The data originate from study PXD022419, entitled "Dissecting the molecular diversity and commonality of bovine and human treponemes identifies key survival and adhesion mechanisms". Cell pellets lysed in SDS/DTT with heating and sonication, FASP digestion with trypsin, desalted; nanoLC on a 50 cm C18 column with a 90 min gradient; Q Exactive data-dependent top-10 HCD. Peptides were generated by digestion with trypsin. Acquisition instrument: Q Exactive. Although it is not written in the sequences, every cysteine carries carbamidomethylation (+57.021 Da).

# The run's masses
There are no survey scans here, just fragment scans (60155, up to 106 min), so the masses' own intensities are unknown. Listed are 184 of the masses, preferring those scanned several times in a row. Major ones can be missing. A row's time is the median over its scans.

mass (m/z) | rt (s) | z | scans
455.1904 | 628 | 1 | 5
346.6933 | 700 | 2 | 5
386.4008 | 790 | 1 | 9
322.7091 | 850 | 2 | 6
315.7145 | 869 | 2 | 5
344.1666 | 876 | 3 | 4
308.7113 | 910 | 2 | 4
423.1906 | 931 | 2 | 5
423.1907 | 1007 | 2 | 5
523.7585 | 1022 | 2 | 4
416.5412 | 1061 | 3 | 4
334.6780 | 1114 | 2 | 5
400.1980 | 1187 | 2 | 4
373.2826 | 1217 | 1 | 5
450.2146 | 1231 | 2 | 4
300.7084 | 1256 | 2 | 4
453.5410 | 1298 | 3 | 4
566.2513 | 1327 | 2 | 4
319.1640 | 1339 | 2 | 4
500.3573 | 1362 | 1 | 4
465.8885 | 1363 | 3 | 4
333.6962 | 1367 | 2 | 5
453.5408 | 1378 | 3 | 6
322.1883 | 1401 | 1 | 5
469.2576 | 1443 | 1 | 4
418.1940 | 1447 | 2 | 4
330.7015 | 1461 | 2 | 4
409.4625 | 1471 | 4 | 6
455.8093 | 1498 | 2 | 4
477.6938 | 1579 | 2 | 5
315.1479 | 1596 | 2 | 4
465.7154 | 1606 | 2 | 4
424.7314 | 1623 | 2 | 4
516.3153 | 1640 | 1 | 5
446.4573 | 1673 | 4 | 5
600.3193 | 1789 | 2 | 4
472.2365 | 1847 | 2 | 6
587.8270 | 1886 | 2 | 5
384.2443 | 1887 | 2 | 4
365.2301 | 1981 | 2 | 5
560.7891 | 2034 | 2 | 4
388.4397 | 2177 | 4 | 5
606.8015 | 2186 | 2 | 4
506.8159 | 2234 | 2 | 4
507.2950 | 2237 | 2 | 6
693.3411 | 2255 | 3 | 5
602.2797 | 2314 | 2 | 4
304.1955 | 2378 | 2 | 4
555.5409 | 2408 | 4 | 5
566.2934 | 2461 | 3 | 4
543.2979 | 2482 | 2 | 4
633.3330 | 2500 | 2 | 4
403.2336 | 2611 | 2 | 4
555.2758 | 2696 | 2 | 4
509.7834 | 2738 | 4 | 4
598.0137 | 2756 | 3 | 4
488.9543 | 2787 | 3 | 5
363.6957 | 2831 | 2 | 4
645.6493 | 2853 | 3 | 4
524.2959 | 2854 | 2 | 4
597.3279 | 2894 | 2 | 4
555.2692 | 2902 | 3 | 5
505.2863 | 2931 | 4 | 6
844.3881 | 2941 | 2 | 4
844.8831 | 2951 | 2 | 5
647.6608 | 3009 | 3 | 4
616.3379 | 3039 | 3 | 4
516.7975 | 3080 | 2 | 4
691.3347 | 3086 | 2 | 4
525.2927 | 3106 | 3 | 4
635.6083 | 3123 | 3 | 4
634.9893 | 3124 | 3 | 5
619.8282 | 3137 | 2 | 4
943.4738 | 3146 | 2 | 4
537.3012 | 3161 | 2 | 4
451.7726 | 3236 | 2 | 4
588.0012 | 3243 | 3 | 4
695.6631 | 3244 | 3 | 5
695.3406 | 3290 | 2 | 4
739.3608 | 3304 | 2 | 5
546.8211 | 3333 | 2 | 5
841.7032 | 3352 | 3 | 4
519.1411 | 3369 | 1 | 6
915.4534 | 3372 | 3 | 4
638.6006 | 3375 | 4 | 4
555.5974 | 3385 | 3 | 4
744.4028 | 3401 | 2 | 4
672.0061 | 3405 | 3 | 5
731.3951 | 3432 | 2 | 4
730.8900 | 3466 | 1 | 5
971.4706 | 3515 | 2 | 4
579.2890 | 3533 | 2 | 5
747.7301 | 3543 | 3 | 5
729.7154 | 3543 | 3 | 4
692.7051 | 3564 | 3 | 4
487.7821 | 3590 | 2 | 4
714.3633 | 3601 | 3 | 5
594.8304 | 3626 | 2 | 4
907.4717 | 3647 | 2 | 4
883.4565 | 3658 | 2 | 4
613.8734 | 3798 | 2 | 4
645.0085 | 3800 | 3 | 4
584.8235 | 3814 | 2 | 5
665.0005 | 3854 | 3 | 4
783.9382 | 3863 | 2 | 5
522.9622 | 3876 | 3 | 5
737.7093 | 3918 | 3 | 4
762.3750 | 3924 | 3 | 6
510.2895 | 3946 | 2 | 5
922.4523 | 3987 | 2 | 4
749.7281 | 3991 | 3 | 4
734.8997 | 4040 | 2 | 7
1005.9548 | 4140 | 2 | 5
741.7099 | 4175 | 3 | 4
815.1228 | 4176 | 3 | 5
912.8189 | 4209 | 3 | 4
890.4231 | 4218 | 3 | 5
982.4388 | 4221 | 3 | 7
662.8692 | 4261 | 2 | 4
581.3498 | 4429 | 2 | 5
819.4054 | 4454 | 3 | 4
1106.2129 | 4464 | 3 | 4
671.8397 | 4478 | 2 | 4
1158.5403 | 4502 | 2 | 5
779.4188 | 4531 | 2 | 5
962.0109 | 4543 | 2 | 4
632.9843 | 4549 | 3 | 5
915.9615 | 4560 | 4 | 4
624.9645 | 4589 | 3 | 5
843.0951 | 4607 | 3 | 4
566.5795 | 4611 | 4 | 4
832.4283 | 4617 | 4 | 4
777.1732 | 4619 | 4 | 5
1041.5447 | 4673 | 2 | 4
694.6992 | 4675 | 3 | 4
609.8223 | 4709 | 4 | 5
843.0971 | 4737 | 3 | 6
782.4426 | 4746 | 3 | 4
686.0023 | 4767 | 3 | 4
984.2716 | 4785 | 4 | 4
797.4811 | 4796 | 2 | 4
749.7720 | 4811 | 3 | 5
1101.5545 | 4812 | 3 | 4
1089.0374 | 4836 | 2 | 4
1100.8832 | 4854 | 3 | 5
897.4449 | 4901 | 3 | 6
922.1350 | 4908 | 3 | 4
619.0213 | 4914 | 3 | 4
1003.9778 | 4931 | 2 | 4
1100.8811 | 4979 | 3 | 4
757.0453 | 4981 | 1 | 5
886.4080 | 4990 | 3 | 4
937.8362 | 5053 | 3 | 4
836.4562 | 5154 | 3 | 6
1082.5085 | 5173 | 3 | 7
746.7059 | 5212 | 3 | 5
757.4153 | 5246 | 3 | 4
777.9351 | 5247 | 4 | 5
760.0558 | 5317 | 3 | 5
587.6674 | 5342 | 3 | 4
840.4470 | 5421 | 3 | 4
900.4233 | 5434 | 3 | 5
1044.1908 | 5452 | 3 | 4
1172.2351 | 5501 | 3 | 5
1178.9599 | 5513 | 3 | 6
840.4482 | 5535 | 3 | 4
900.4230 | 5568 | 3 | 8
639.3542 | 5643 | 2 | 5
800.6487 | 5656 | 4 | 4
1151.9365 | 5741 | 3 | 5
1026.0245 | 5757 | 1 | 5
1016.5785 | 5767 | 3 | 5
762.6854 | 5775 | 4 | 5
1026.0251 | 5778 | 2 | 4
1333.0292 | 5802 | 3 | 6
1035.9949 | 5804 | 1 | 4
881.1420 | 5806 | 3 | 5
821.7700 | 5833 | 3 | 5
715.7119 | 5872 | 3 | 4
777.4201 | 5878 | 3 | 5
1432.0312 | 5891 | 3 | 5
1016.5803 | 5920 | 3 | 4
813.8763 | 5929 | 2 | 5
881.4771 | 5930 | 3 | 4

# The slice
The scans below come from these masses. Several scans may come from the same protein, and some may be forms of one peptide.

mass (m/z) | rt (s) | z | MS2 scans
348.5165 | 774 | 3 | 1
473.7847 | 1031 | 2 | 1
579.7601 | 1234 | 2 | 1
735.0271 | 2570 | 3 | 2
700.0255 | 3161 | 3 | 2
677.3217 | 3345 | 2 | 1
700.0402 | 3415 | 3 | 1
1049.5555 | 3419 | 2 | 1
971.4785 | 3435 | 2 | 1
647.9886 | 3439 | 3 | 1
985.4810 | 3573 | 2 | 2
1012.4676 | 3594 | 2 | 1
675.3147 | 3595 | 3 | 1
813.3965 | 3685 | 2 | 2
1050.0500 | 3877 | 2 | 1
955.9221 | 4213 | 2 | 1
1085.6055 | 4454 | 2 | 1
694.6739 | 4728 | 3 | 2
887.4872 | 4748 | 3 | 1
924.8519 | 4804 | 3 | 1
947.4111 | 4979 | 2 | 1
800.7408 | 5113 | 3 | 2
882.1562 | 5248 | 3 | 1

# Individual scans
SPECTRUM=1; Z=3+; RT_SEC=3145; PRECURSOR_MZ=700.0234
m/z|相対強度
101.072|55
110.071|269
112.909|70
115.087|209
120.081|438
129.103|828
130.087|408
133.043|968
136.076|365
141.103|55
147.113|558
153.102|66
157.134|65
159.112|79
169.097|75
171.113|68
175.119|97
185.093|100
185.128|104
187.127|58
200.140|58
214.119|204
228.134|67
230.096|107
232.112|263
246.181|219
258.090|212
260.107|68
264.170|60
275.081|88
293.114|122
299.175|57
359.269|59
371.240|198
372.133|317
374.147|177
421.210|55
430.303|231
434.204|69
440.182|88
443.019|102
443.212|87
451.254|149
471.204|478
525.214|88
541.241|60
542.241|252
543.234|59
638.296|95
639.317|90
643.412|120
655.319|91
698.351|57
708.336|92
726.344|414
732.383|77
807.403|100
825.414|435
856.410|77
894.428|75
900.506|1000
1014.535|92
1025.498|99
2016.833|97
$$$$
Proposed peptide: KYEFASVCVNPCNVAIVK, very strong
Source protein: Deoxyribose-phosphate aldolase (deoC, A0A0B7GYM3, Treponema phagedenis)
What each peak is: 147.11 y1; 246.18 y2; 359.27 y3; 430.30 y4; 643.41 y6; 900.51 y8; 1014.54 y9; 421.21 b3; 639.32 b5; 726.34 b6; 825.41 b7; 129.10 y1-H2O; 130.09 y1-NH3; 708.34 b6-H2O; 807.40 b7-H2O; 264.17 a2; 698.35 a6; 372.13 int NPC; 374.15 int CVN; 440.18 int YEF; 471.20 int CVNP; 542.24 int PCNVA; 655.32 int PCNVAI; 120.08 imm(F); 133.04 imm(C(cam)); 136.08 imm(Y)

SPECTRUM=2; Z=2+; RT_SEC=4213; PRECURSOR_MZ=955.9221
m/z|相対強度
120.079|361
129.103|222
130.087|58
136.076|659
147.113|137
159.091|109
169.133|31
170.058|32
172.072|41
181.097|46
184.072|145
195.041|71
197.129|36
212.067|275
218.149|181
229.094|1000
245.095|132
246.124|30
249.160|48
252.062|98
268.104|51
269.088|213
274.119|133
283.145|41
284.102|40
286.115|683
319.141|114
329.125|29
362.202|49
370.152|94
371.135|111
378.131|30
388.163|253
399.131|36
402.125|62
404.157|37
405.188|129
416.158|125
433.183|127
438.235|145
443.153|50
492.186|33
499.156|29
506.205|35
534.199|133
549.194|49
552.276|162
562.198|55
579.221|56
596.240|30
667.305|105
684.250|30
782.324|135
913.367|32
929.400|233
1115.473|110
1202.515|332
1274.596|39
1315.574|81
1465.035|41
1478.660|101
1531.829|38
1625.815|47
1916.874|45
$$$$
Proposed peptide: NNGFYISWFDDNGYAK, very strong
Source protein: BMP family ABC transporter substrate-binding protein (tpn, A0A0B7GZX0, Treponema phagedenis)
What each peak is: 147.11 y1; 218.15 y2; 438.24 y4; 552.28 y5; 667.31 y6; 782.32 y7; 929.40 y8; 1115.47 y9; 1202.52 y10; 1478.66 y12; 229.09 b2; 286.12 b3; 433.18 b4; 596.24 b5; 129.10 y1-H2O; 130.09 y1-NH3; 212.07 b2-NH3; 268.10 b3-H2O; 269.09 b3-NH3; 416.16 b4-NH3; 579.22 b5-NH3; 405.19 a4; 172.07 int NG; 246.12 int SW-CO; 274.12 int SW; 319.14 int NGF; 378.13 int FDD; 402.13 int DDNG; 120.08 imm(F); 136.08 imm(Y); 159.09 imm(W)

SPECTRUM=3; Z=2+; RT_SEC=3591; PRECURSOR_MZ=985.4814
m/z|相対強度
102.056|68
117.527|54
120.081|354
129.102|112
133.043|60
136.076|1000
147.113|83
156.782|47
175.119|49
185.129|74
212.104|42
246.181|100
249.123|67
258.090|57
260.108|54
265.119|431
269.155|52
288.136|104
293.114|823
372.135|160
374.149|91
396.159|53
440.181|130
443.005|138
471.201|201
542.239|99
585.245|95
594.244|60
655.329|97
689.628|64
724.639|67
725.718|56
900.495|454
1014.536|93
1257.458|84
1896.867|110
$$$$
Against scan 1, the neutral mass is about 128.10 Da lighter. Shared peaks include scan 1's y1, y2, y8 and y9. Moved by the same mass: that scan's b3 to 293.11 (b2 here).
Proposed peptide: YEFASVCVNPCNVAIVK, strong
Source protein: Deoxyribose-phosphate aldolase (deoC, A0A0B7GYM3, Treponema phagedenis)
What each peak is: 147.11 y1; 246.18 y2; 900.50 y8; 1014.54 y9; 293.11 b2; 440.18 b3; 129.10 y1-H2O; 265.12 a2; 185.13 int AI; 212.10 int NP; 258.09 int PC; 260.11 int VC; 372.14 int NPC; 374.15 int CVN; 471.20 int CVNP; 542.24 int PCNVA; 102.06 imm(E); 120.08 imm(F); 133.04 imm(C(cam)); 136.08 imm(Y)

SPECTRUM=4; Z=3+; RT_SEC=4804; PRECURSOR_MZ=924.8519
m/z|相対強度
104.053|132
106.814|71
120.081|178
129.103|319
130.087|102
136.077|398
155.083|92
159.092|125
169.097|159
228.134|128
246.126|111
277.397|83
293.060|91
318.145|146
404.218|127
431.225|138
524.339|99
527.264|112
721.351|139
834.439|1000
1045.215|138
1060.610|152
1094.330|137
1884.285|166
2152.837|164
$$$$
Proposed peptide: KIGLIAGQEYPAMLNIILPGYLEGAK, weak
Source protein: BMP family ABC transporter substrate-binding protein (tpn, A0A0B7GZX0, Treponema phagedenis), if the peptide is right
What each peak is: 404.22 y4; 834.44 y8; 1060.61 y10; 129.10 y1-H2O; 130.09 y1-NH3; 155.08 int PG; 169.10 int PA; 228.13 int LN; 318.15 int PGY; 527.26 int PAMLN; 104.05 imm(M); 136.08 imm(Y)

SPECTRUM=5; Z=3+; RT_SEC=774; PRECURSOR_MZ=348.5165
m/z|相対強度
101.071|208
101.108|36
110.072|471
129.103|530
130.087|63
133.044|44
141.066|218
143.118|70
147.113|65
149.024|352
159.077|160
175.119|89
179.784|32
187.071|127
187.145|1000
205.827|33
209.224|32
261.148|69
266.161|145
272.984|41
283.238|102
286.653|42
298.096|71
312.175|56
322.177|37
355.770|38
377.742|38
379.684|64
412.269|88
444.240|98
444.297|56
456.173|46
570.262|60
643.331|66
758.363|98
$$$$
Proposed peptide: TIADACHKK, very strong
Source protein: Deoxyribose-phosphate aldolase (deoC, A0A0B7GYM3, Treponema phagedenis)
What each peak is: 147.11 y1; 412.27 y3; 286.65 y4^2; 643.33 y5; 322.18 y5^2; 758.36 y6; 379.68 y6^2; 129.10 y1-H2O; 130.09 y1-NH3; 187.15 a2; 159.08 int AD-CO; 187.07 int AD; 266.16 int HK; 298.10 int CH; 101.11 imm(K); 110.07 imm(H); 133.04 imm(C(cam))

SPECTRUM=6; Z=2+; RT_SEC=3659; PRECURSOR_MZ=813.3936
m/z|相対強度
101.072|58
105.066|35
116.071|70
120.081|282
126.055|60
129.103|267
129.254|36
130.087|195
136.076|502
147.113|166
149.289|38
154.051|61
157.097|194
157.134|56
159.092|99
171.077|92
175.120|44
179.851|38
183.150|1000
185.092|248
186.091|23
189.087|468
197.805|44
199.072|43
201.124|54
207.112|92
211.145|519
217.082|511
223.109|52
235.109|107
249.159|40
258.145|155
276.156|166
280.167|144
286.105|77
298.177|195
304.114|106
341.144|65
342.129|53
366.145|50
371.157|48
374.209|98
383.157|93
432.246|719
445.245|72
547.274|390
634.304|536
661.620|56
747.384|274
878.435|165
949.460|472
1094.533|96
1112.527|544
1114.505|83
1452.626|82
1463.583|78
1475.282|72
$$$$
Proposed peptide: SESPIYAMLSN[Deamidated]GVEK, very strong
Source protein: BMP family ABC transporter substrate-binding protein (tpn, A0A0B7GZX0, Treponema phagedenis)
What each peak is: 147.11 y1; 276.16 y2; 432.25 y4; 547.27 y5; 634.30 y6; 747.38 y7; 878.44 y8; 949.46 y9; 1112.53 y10; 217.08 b2; 304.11 b3; 129.10 y1-H2O; 130.09 y1-NH3; 258.15 y2-H2O; 1094.53 y10-H2O; 199.07 b2-H2O; 286.11 b3-H2O; 383.16 b4-H2O; 189.09 a2; 157.10 int GV; 183.15 int PI-CO; 185.09 int SP; 201.12 int LS; 207.11 int YA-CO; 211.15 int PI; 235.11 int YA; 280.17 int SPI-H2O; 298.18 int SPI; 374.21 int PIY; 445.25 int PIYA; 136.08 imm(Y)

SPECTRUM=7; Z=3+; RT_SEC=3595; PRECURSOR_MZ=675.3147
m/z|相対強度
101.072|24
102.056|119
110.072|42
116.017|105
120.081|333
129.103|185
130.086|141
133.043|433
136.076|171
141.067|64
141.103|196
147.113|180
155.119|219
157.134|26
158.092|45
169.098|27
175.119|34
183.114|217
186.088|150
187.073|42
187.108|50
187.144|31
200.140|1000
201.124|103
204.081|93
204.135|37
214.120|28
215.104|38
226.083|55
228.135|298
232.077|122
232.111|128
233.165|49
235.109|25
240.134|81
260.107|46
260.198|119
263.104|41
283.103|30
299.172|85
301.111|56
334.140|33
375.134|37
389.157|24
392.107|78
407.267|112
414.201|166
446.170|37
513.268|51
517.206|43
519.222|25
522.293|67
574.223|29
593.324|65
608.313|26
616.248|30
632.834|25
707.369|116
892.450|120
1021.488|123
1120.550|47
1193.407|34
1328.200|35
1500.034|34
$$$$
Proposed peptide: NIADVCACVENANADFIK, very strong
Source protein: Deoxyribose-phosphate aldolase (deoC, A0A0B7GYM3, Treponema phagedenis)
What each peak is: 147.11 y1; 260.20 y2; 407.27 y3; 204.14 y3^2; 522.29 y4; 593.32 y5; 707.37 y6; 892.45 y8; 1021.49 y9; 1120.55 y10; 228.14 b2; 299.17 b3; 414.20 b4; 513.27 b5; 129.10 y1-H2O; 130.09 y1-NH3; 200.14 a2; 158.09 int NA-CO; 186.09 int NA; 187.07 int AD; 187.11 int DV-CO; 204.08 int CA-CO; 215.10 int DV; 232.08 int CA; 232.11 int VC-CO; 235.11 int DF-CO; 260.11 int VC; 263.10 int DF; 334.14 int ADF; 375.13 int DVC; 392.11 int CAC; 446.17 int ADVC; 102.06 imm(E); 120.08 imm(F); 133.04 imm(C(cam))

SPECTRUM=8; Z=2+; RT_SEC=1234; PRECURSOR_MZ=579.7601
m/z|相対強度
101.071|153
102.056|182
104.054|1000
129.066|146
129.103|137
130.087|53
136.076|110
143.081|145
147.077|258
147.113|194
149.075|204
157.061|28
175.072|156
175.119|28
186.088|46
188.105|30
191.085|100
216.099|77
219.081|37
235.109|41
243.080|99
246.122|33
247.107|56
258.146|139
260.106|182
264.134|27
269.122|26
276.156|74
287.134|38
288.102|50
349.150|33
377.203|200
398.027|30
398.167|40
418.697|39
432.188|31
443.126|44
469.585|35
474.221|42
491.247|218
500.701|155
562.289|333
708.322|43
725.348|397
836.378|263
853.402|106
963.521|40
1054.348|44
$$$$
Proposed peptide: SSMQYANTEK, very strong
Source protein: BMP family ABC transporter substrate-binding protein (tpn, A0A0B7GZX0, Treponema phagedenis)
What each peak is: 147.11 y1; 276.16 y2; 377.20 y3; 491.25 y4; 562.29 y5; 725.35 y6; 853.40 y7; 175.07 b2; 129.10 y1-H2O; 130.09 y1-NH3; 258.15 y2-H2O; 474.22 y4-NH3; 708.32 y6-NH3; 836.38 y7-NH3; 418.70 y7-NH3^2; 157.06 b2-H2O; 288.10 b3-H2O; 147.08 a2; 186.09 int AN; 191.09 int SM-CO; 216.10 int NT; 219.08 int SM; 235.11 int YA; 260.11 int MQ; 287.13 int ANT; 349.15 int YAN; 101.07 imm(Q); 102.06 imm(E); 104.05 imm(M); 136.08 imm(Y)

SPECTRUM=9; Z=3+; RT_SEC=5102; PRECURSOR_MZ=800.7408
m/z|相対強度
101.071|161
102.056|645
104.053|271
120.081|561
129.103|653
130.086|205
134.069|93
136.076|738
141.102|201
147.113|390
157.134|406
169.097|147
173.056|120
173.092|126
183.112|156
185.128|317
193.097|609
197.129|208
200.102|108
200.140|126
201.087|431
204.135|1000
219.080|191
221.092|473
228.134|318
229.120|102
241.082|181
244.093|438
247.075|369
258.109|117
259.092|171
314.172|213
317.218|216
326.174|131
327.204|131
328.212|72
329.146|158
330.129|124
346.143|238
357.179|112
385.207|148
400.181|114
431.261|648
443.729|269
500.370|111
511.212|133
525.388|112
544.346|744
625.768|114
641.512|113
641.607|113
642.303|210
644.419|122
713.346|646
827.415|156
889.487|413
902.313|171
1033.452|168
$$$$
Proposed peptide: LAEAEQAIADGAEEIDMVINIGK, very strong
Source protein: Deoxyribose-phosphate aldolase (deoC, A0A0B7GYM3, Treponema phagedenis)
What each peak is: 147.11 y1; 204.14 y2; 317.22 y3; 431.26 y4; 544.35 y5; 889.49 y8; 185.13 b2; 314.17 b3; 385.21 b4; 642.30 b6; 713.35 b7; 129.10 y1-H2O; 130.09 y1-NH3; 157.13 a2; 244.09 int ADG; 258.11 int GAE; 327.20 int VIN; 329.15 int AEQ; 330.13 int EAE; 346.14 int DMV; 357.18 int IADG; 400.18 int AEQA; 101.07 imm(Q); 102.06 imm(E); 104.05 imm(M)

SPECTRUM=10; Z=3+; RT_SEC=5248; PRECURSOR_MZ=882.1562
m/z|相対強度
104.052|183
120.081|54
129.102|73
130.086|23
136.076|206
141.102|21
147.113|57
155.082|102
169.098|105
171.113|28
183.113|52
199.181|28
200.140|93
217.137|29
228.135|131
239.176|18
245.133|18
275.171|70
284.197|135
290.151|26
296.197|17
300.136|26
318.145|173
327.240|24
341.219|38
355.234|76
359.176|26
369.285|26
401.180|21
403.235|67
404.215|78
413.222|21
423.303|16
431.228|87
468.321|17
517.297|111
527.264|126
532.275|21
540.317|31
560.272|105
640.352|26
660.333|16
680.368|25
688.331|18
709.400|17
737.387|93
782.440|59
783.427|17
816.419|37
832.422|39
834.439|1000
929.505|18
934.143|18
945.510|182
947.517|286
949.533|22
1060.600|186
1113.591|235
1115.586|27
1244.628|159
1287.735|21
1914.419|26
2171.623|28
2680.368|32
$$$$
Proposed peptide: IGLIAGQEYPAMLNIILPGYLEGAK, very strong
Source protein: BMP family ABC transporter substrate-binding protein (tpn, A0A0B7GZX0, Treponema phagedenis)
What each peak is: 147.11 y1; 275.17 y3; 404.22 y4; 517.30 y5; 680.37 y6; 737.39 y7; 834.44 y8; 947.52 y9; 1060.60 y10; 1287.74 y12; 171.11 b2; 284.20 b3; 468.32 b5; 782.44 b8; 945.51 b9; 1113.59 b11; 1244.63 b12; 129.10 y1-H2O; 130.09 y1-NH3; 200.14 y2-H2O; 816.42 y8-H2O; 929.51 y9-H2O; 1115.59 y21-H2O^2; 141.10 int PA-CO; 155.08 int PG; 169.10 int PA; 217.14 int ML-CO; 228.14 int LN; 245.13 int ML; 300.14 int PAM; 318.15 int PGY; 341.22 int LNI; 355.23 int GLIA; 359.18 int MLN; 413.22 int PAML; 431.23 int LPGY; 527.26 int PAMLN; 560.27 int PGYLE; 640.35 int PAMLNI; 104.05 imm(M); 136.08 imm(Y)

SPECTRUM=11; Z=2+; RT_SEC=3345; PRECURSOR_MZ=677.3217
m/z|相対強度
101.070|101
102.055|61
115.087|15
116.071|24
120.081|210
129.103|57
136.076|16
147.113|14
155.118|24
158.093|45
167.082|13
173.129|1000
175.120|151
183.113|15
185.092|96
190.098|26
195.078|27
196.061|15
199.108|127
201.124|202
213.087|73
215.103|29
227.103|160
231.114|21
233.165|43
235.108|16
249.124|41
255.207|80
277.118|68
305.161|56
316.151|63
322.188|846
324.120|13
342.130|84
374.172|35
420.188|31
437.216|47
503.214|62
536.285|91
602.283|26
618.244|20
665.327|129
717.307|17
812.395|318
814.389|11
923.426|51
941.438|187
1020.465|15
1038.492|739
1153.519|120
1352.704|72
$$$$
Proposed peptide: TVDPEFEVDFR, very strong
Source protein: BMP family ABC transporter substrate-binding protein (tpn, A0A0B7GZX0, Treponema phagedenis)
What each peak is: 175.12 y1; 322.19 y2; 437.22 y3; 536.29 y4; 665.33 y5; 812.40 y6; 941.44 y7; 1038.49 y8; 1153.52 y9; 201.12 b2; 316.15 b3; 158.09 y1-NH3; 305.16 y2-NH3; 420.19 y3-NH3; 923.43 y7-H2O; 183.11 b2-H2O; 173.13 a2; 185.09 int DP-CO; 199.11 int PE-CO; 213.09 int DP; 215.10 int VD; 227.10 int PE; 249.12 int EF-CO; 277.12 int EF; 324.12 int DPE-H2O; 342.13 int DPE; 374.17 int PEF; 503.21 int PEFE; 602.28 int PEFEV; 717.31 int PEFEVD; 102.06 imm(E); 120.08 imm(F)

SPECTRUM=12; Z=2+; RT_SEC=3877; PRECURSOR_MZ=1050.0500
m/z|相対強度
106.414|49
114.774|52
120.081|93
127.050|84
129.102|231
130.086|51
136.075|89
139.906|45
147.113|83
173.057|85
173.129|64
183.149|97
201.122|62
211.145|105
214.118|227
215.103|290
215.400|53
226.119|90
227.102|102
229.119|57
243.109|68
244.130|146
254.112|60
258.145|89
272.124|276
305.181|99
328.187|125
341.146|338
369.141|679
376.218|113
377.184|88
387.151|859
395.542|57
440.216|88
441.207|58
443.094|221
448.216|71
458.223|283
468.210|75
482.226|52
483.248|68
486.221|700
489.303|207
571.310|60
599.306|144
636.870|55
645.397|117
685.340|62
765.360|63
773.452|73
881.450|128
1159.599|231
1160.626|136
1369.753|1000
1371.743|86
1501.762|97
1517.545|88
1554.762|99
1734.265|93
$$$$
Proposed peptide: N[Deamidated]GVDVIMPISGGANQGVIASAK, very strong
Source protein: BMP family ABC transporter substrate-binding protein (tpn, A0A0B7GZX0, Treponema phagedenis)
What each peak is: 147.11 y1; 305.18 y3; 376.22 y4; 489.30 y5; 645.40 y7; 773.45 y8; 1159.60 y13; 1369.75 y15; 173.06 b2; 272.12 b3; 387.15 b4; 486.22 b5; 599.31 b6; 129.10 y1-H2O; 130.09 y1-NH3; 201.12 y2-NH3; 571.31 y13-H2O^2; 254.11 b3-H2O; 369.14 b4-H2O; 468.21 b5-H2O; 244.13 a3; 458.22 a5; 183.15 int PI-CO; 211.15 int PI; 215.10 int VD; 243.11 int NQ; 258.15 int ISG; 328.19 int DVI

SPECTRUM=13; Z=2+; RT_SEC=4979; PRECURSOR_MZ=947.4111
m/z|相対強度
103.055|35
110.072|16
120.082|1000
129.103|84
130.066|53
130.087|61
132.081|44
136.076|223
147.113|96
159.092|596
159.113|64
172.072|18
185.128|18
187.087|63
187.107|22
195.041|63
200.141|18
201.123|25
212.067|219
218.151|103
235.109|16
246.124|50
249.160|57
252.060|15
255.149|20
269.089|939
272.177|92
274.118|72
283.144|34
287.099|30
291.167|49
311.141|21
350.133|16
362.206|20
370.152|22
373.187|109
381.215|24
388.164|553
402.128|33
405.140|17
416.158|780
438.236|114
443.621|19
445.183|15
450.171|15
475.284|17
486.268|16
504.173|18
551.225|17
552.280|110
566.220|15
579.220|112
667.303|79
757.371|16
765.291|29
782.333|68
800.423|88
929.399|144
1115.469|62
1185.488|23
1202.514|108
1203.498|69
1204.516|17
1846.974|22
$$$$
Proposed peptide: N[Ammonia-loss]NGFYISWFDDNGYAK, very weak; else NN[Ammonia-loss]GFYISWFDDNGYAK, very weak
Source protein: BMP family ABC transporter substrate-binding protein (tpn, A0A0B7GZX0, Treponema phagedenis), if the peptide is right
What each peak is, taking the likeliest candidate: 147.11 y1; 218.15 y2; 381.22 y3; 438.24 y4; 552.28 y5; 667.30 y6; 782.33 y7; 929.40 y8; 1202.51 y10; 212.07 b2; 269.09 b3; 416.16 b4; 579.22 b5; 129.10 y1-H2O; 130.09 y1-NH3; 200.14 y2-H2O; 201.12 y2-NH3; 1185.49 y10-NH3; 195.04 b2-NH3; 252.06 b3-NH3; 388.16 a4; 551.23 a5; 172.07 int NG; 235.11 int YA; 246.12 int SW-CO; 274.12 int SW; 283.14 int FY-CO; 287.10 int DNG; 311.14 int FY; 402.13 int DDNG; 120.08 imm(F); 136.08 imm(Y); 159.09 imm(W)

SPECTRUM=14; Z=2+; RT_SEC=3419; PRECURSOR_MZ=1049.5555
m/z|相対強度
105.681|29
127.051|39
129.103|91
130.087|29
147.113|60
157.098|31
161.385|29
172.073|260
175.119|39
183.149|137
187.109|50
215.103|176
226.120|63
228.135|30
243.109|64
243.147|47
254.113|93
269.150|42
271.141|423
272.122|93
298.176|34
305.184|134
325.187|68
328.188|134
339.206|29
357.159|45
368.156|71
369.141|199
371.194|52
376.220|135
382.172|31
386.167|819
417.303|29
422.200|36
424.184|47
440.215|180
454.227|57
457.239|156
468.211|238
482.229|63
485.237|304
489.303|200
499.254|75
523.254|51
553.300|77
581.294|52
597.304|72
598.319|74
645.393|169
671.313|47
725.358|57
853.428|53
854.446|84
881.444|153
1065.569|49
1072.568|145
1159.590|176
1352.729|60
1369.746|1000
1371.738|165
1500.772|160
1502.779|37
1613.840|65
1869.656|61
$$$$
Against scan 12, the neutral mass is about 0.99 Da lighter. Recurring here: scan 12's y1, y3, y4, y5, y7 and y15. Moved by the same mass: scan 12's b2 to 172.07, b3 to 271.14, b4 to 386.17, b5 to 485.24, b6 to 598.32.
Proposed peptide: NGVDVIMPISGGANQGVIASAK, very strong
Source protein: BMP family ABC transporter substrate-binding protein (tpn, A0A0B7GZX0, Treponema phagedenis)
What each peak is: 147.11 y1; 305.18 y3; 376.22 y4; 489.30 y5; 645.39 y7; 1072.57 y12; 1369.75 y15; 1500.77 y16; 172.07 b2; 271.14 b3; 386.17 b4; 485.24 b5; 598.32 b6; 129.10 y1-H2O; 130.09 y1-NH3; 1352.73 y15-NH3; 254.11 b3-NH3; 368.16 b4-H2O; 369.14 b4-NH3; 468.21 b5-NH3; 581.29 b6-NH3; 243.15 a3; 457.24 a5; 157.10 int GV; 187.11 int VD-CO; 215.10 int VD; 243.11 int NQ; 272.12 int GVD; 298.18 int PIS; 328.19 int DVI; 371.19 int GVDV

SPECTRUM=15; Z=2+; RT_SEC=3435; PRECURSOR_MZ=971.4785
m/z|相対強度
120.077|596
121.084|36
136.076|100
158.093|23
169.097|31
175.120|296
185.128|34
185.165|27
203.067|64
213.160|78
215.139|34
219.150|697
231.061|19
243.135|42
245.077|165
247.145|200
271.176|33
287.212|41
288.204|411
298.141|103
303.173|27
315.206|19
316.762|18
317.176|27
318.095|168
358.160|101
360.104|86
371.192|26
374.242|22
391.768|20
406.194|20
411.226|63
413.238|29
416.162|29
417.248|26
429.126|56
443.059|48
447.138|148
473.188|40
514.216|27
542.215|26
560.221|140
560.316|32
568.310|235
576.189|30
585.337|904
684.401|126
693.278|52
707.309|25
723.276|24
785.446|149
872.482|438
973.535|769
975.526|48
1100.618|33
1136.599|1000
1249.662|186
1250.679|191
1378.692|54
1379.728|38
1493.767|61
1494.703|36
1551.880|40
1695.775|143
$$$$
Proposed peptide: FVSDDELYTSTVPAEIR, very strong
Source protein: BMP family ABC transporter substrate-binding protein (tpn, A0A0B7GZX0, Treponema phagedenis)
What each peak is: 175.12 y1; 288.20 y2; 417.25 y3; 585.34 y5; 684.40 y6; 785.45 y7; 872.48 y8; 973.54 y9; 1136.60 y10; 1249.66 y11; 1493.77 y13; 1695.78 y15; 247.15 b2; 693.28 b6; 158.09 y1-NH3; 271.18 y2-NH3; 568.31 y5-NH3; 219.15 a2; 169.10 int PA; 203.07 int SD; 215.14 int EL-CO; 231.06 int DD; 243.14 int EL; 245.08 int DE; 298.14 int PAE; 318.10 int SDD; 358.16 int DEL; 360.10 int DDE; 411.23 int PAEI; 447.14 int SDDE; 473.19 int DDEL; 136.08 imm(Y)

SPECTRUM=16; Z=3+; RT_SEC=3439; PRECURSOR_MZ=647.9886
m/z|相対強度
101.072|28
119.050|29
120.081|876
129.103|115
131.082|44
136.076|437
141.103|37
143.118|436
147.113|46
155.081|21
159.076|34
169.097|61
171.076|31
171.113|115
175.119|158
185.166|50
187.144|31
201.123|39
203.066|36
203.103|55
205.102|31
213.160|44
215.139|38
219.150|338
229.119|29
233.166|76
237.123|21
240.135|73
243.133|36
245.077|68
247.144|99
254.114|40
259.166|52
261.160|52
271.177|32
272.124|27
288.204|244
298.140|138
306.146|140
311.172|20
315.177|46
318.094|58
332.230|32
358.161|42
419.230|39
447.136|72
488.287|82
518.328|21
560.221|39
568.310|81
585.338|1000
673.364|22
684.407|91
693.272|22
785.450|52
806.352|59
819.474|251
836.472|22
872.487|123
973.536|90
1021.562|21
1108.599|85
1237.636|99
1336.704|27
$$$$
Same neutral mass as scan 15, in a different charge state and at about the same time. The peaks in common include scan 15's b6, y1, y2, y5, y6, y7, y8 and y9.
Proposed peptide: FVSDDELYTSTVPAEIR, very strong
Source protein: BMP family ABC transporter substrate-binding protein (tpn, A0A0B7GZX0, Treponema phagedenis)
What each peak is: 175.12 y1; 288.20 y2; 488.29 y4; 585.34 y5; 684.41 y6; 785.45 y7; 872.49 y8; 973.54 y9; 247.14 b2; 693.27 b6; 806.35 b7; 271.18 y2-NH3; 568.31 y5-NH3; 219.15 a2; 141.10 int PA-CO; 169.10 int PA; 201.12 int TV; 203.07 int SD; 215.14 int EL-CO; 243.13 int EL; 245.08 int DE; 298.14 int PAE; 318.09 int SDD; 358.16 int DEL; 447.14 int SDDE; 120.08 imm(F); 136.08 imm(Y)

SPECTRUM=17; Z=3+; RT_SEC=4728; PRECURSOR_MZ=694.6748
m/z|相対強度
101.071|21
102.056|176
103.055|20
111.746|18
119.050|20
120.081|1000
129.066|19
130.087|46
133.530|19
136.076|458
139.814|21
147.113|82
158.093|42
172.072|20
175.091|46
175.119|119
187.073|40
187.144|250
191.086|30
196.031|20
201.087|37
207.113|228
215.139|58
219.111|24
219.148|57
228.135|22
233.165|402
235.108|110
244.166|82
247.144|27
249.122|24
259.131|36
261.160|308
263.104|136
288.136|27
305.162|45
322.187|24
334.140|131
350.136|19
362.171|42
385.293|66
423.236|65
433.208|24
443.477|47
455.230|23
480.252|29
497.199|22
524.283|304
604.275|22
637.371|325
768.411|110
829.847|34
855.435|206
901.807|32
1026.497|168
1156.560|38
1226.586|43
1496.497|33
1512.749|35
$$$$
Proposed peptide: FLVFDAYAEGNSMLTTFR, very strong
Source protein: BMP family ABC transporter substrate-binding protein (tpn, A0A0B7GZX0, Treponema phagedenis)
What each peak is: 175.12 y1; 322.19 y2; 423.24 y3; 524.28 y4; 637.37 y5; 768.41 y6; 855.44 y7; 1026.50 y9; 1226.59 y11; 261.16 b2; 158.09 y1-NH3; 305.16 y2-NH3; 233.17 a2; 172.07 int GN; 187.07 int DA; 187.14 int LT-CO; 201.09 int AE; 207.11 int AY-CO; 215.14 int LT; 219.15 int VF-CO; 235.11 int AY; 247.14 int VF; 249.12 int TF; 263.10 int FD; 334.14 int FDA; 350.14 int DAY; 362.17 int VFD; 433.21 int VFDA; 102.06 imm(E); 120.08 imm(F); 136.08 imm(Y)

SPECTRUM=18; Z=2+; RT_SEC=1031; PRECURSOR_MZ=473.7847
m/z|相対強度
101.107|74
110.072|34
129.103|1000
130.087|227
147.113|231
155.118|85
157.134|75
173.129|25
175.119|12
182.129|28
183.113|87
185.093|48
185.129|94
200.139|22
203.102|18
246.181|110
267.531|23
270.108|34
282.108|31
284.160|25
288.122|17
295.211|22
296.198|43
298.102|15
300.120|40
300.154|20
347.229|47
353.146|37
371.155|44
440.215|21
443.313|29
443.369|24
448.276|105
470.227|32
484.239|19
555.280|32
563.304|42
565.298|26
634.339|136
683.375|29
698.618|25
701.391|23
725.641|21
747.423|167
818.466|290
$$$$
Proposed peptide: KALADTTVK, very strong
Source protein: Deoxyribose-phosphate aldolase (deoC, A0A0B7GYM3, Treponema phagedenis)
What each peak is: 147.11 y1; 246.18 y2; 347.23 y3; 448.28 y4; 563.30 y5; 634.34 y6; 747.42 y7; 818.47 y8; 200.14 b2; 129.10 y1-H2O; 130.09 y1-NH3; 182.13 b2-H2O; 183.11 b2-NH3; 295.21 b3-H2O; 296.20 b3-NH3; 683.38 b7-H2O; 101.11 a1; 157.13 int AL-CO; 185.09 int TT-H2O; 185.13 int AL; 203.10 int TT; 270.11 int ADT-H2O; 288.12 int ADT; 300.15 int LAD

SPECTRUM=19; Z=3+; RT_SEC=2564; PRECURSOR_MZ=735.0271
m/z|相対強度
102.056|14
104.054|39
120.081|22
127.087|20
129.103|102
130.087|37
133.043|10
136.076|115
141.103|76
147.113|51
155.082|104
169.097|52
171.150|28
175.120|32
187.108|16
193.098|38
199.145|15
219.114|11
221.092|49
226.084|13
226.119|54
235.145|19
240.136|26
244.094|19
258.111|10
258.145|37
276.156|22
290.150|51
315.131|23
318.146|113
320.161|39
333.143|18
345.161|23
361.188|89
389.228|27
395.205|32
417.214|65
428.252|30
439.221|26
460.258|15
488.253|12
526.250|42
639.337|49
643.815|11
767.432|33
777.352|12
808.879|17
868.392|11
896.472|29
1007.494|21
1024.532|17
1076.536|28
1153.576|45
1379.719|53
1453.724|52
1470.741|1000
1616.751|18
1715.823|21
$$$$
Proposed peptide: APGYVVSSSAMEQEKLSYEK, very strong
Source protein: BMP family ABC transporter substrate-binding protein (tpn, A0A0B7GZX0, Treponema phagedenis)
What each peak is: 147.11 y1; 276.16 y2; 439.22 y3; 526.25 y4; 639.34 y5; 767.43 y6; 896.47 y7; 1024.53 y8; 1153.58 y9; 1616.75 y14; 808.88 y14^2; 1715.82 y15; 169.10 b2; 226.12 b3; 488.25 b5; 129.10 y1-H2O; 130.09 y1-NH3; 258.15 y2-H2O; 141.10 a2; 460.26 a5; 318.15 int PGY; 320.16 int GYV; 333.14 int SSSA; 417.21 int PGYV; 102.06 imm(E); 104.05 imm(M); 136.08 imm(Y)

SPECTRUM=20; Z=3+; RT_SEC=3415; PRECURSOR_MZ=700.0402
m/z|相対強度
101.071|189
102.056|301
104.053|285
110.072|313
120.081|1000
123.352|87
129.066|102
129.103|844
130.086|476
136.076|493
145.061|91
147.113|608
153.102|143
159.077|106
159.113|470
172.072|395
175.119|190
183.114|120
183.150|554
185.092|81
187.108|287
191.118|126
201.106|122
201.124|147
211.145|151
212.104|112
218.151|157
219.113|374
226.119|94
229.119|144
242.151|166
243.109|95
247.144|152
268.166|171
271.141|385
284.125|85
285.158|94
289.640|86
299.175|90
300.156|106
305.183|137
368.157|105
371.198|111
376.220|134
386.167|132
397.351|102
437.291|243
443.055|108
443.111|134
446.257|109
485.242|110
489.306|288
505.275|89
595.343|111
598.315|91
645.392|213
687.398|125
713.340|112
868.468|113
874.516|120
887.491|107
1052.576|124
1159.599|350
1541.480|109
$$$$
Same neutral mass as scan 14, in a different charge state and at about the same time. Recurring here: that scan's b4, b5, b6, y1, y3, y4, y5 and y7.
Proposed peptide: NGVDVIMPISGGANQGVIASAK, very strong
Source protein: BMP family ABC transporter substrate-binding protein (tpn, A0A0B7GZX0, Treponema phagedenis)
What each peak is: 147.11 y1; 218.15 y2; 305.18 y3; 376.22 y4; 489.31 y5; 645.39 y7; 887.49 y9; 1159.60 y13; 172.07 b2; 271.14 b3; 386.17 b4; 485.24 b5; 598.32 b6; 129.10 y1-H2O; 130.09 y1-NH3; 201.12 y2-NH3; 368.16 b4-H2O; 243.11 int GAN; 285.16 int QGV; 101.07 imm(Q); 104.05 imm(M)

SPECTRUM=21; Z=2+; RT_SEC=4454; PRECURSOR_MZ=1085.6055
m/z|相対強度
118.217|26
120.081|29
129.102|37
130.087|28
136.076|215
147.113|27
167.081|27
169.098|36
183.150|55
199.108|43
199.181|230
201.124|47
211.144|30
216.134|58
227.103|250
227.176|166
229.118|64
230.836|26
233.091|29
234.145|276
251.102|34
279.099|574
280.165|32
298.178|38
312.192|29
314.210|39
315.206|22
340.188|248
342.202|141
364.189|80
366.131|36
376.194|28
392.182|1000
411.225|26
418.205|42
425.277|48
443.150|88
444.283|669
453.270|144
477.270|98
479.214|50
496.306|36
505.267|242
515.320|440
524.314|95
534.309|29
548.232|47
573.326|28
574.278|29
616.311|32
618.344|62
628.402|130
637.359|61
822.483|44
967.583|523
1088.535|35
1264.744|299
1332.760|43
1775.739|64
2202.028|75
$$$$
Proposed peptide: YDLIISSNPSLPEIIAPISK, very strong
Source protein: BMP family ABC transporter substrate-binding protein (tpn, A0A0B7GZX0, Treponema phagedenis)
What each peak is: 147.11 y1; 234.15 y2; 444.28 y4; 515.32 y5; 628.40 y6; 967.58 y9; 1264.74 y12; 279.10 b2; 392.18 b3; 505.27 b4; 618.34 b5; 129.10 y1-H2O; 130.09 y1-NH3; 216.13 y2-H2O; 251.10 a2; 364.19 a3; 477.27 a4; 169.10 int AP; 183.15 int LP-CO; 199.11 int PE-CO; 199.18 int LI-CO; 201.12 int IS; 211.14 int LP; 227.10 int PE; 227.18 int LI; 229.12 int DL; 280.17 int PSL-H2O; 298.18 int PSL; 314.21 int IIS; 340.19 int LPE; 342.20 int DLI; 453.27 int LPEI; 637.36 int PSLPEI; 136.08 imm(Y)

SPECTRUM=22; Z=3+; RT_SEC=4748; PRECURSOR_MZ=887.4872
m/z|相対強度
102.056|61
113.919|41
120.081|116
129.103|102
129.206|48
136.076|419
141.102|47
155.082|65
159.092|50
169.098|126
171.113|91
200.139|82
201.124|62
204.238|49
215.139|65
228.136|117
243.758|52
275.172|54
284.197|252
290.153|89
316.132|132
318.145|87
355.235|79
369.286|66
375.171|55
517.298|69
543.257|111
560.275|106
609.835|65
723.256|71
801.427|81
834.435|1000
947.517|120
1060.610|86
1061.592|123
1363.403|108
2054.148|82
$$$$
Compared with scan 10, this peptide measures about 15.99 Da heavier. Shared peaks include that scan's b2, b3, y3, y5, y8, y9 and y10.
Proposed peptide: IGLIAGQEYPAM[Oxidation]LNIILPGYLEGAK, strong
Source protein: BMP family ABC transporter substrate-binding protein (tpn, A0A0B7GZX0, Treponema phagedenis)
What each peak is: 275.17 y3; 517.30 y5; 834.44 y8; 947.52 y9; 1060.61 y10; 171.11 b2; 284.20 b3; 129.10 y1-H2O; 200.14 y2-H2O; 201.12 y2-NH3; 801.43 y15-NH3^2; 141.10 int PA-CO; 155.08 int PG; 169.10 int PA; 228.14 int LN; 316.13 int PAM[Oxidation]; 318.15 int PGY; 355.24 int GLIA; 375.17 int M[Oxidation]LN; 543.26 int PAM[Oxidation]LN; 560.28 int PGYLE; 102.06 imm(E); 136.08 imm(Y)

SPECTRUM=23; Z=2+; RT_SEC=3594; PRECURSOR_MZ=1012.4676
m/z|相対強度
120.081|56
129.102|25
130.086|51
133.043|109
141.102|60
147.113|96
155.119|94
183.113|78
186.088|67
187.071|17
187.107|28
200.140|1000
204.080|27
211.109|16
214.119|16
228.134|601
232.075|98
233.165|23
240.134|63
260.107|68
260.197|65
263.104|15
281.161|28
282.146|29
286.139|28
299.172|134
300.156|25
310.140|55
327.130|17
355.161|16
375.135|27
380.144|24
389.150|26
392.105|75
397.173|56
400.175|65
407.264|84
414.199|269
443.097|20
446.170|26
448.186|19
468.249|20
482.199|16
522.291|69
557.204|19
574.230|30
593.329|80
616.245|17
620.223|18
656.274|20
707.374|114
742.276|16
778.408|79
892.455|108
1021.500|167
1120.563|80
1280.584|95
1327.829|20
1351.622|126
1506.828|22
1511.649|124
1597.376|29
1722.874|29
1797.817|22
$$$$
Same neutral mass as scan 7, at another charge and at about the same time. Shared peaks include scan 7's y2, y3, y4, y5, y6, y8, y9 and y10.
Proposed peptide: NIADVCACVENANADFIK, very strong
Source protein: Deoxyribose-phosphate aldolase (deoC, A0A0B7GYM3, Treponema phagedenis)
What each peak is: 147.11 y1; 260.20 y2; 407.26 y3; 522.29 y4; 593.33 y5; 707.37 y6; 778.41 y7; 892.46 y8; 1021.50 y9; 1120.56 y10; 1280.58 y11; 1351.62 y12; 1511.65 y13; 228.13 b2; 299.17 b3; 414.20 b4; 129.10 y1-H2O; 130.09 y1-NH3; 211.11 b2-NH3; 281.16 b3-H2O; 282.15 b3-NH3; 397.17 b4-NH3; 656.27 b6-NH3; 200.14 a2; 186.09 int NA; 187.07 int AD; 204.08 int CA-CO; 232.08 int CA; 260.11 int VC; 263.10 int DF; 286.14 int ADV; 300.16 int IAD; 375.14 int DVC; 389.15 int CVE; 392.11 int CAC; 446.17 int ADVC; 448.19 int NADF; 120.08 imm(F); 133.04 imm(C(cam))

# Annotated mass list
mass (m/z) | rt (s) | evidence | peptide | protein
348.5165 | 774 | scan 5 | TIADACHKK | deoC
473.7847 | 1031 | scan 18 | KALADTTVK | deoC
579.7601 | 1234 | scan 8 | SSMQYANTEK | tpn
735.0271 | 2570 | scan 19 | APGYVVSSSAMEQEKLSYEK | tpn
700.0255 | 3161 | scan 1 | KYEFASVCVNPCNVAIVK | deoC
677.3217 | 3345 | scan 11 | TVDPEFEVDFR | tpn
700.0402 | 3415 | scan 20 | NGVDVIMPISGGANQGVIASAK | tpn
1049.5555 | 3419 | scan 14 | NGVDVIMPISGGANQGVIASAK | tpn
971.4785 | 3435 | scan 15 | FVSDDELYTSTVPAEIR | tpn
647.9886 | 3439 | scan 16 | FVSDDELYTSTVPAEIR | tpn
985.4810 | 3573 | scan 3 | YEFASVCVNPCNVAIVK | deoC
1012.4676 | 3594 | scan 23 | NIADVCACVENANADFIK | deoC
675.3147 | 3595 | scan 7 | NIADVCACVENANADFIK | deoC
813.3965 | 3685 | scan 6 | SESPIYAMLSN[Deamidated]GVEK | tpn
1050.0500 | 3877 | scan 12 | N[Deamidated]GVDVIMPISGGANQGVIASAK | tpn
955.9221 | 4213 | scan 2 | NNGFYISWFDDNGYAK | tpn
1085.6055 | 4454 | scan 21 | YDLIISSNPSLPEIIAPISK | tpn
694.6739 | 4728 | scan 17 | FLVFDAYAEGNSMLTTFR | tpn
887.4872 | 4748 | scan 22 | IGLIAGQEYPAM[Oxidation]LNIILPGYLEGAK | tpn
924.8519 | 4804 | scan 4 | KIGLIAGQEYPAMLNIILPGYLEGAK (uncertain) | tpn, if the peptide is right
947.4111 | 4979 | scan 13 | N[Ammonia-loss]NGFYISWFDDNGYAK (only a guess) | tpn, if the peptide is right
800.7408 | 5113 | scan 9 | LAEAEQAIADGAEEIDMVINIGK | deoC
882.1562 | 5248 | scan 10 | IGLIAGQEYPAMLNIILPGYLEGAK | tpn

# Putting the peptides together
- Scans 1, 3, 5, 7, 9, 18 and 23: 6 peptides of Deoxyribose-phosphate aldolase (deoC, A0A0B7GYM3, Treponema phagedenis). These scans cover residues 30-56, 74-96, 111-119 and 136-153 of its 215 residues.
- Scans 2, 6, 8, 10, 11, 12, 14, 15, 16, 17, 19, 20, 21 and 22: 10 peptides of BMP family ABC transporter substrate-binding protein (tpn, A0A0B7GZX0, Treponema phagedenis). These scans cover residues 40-54, 92-111, 118-135, 155-164, 166-201, 222-279 and 305-321 of its 343 residues. Scans 4 and 13 may belong here too.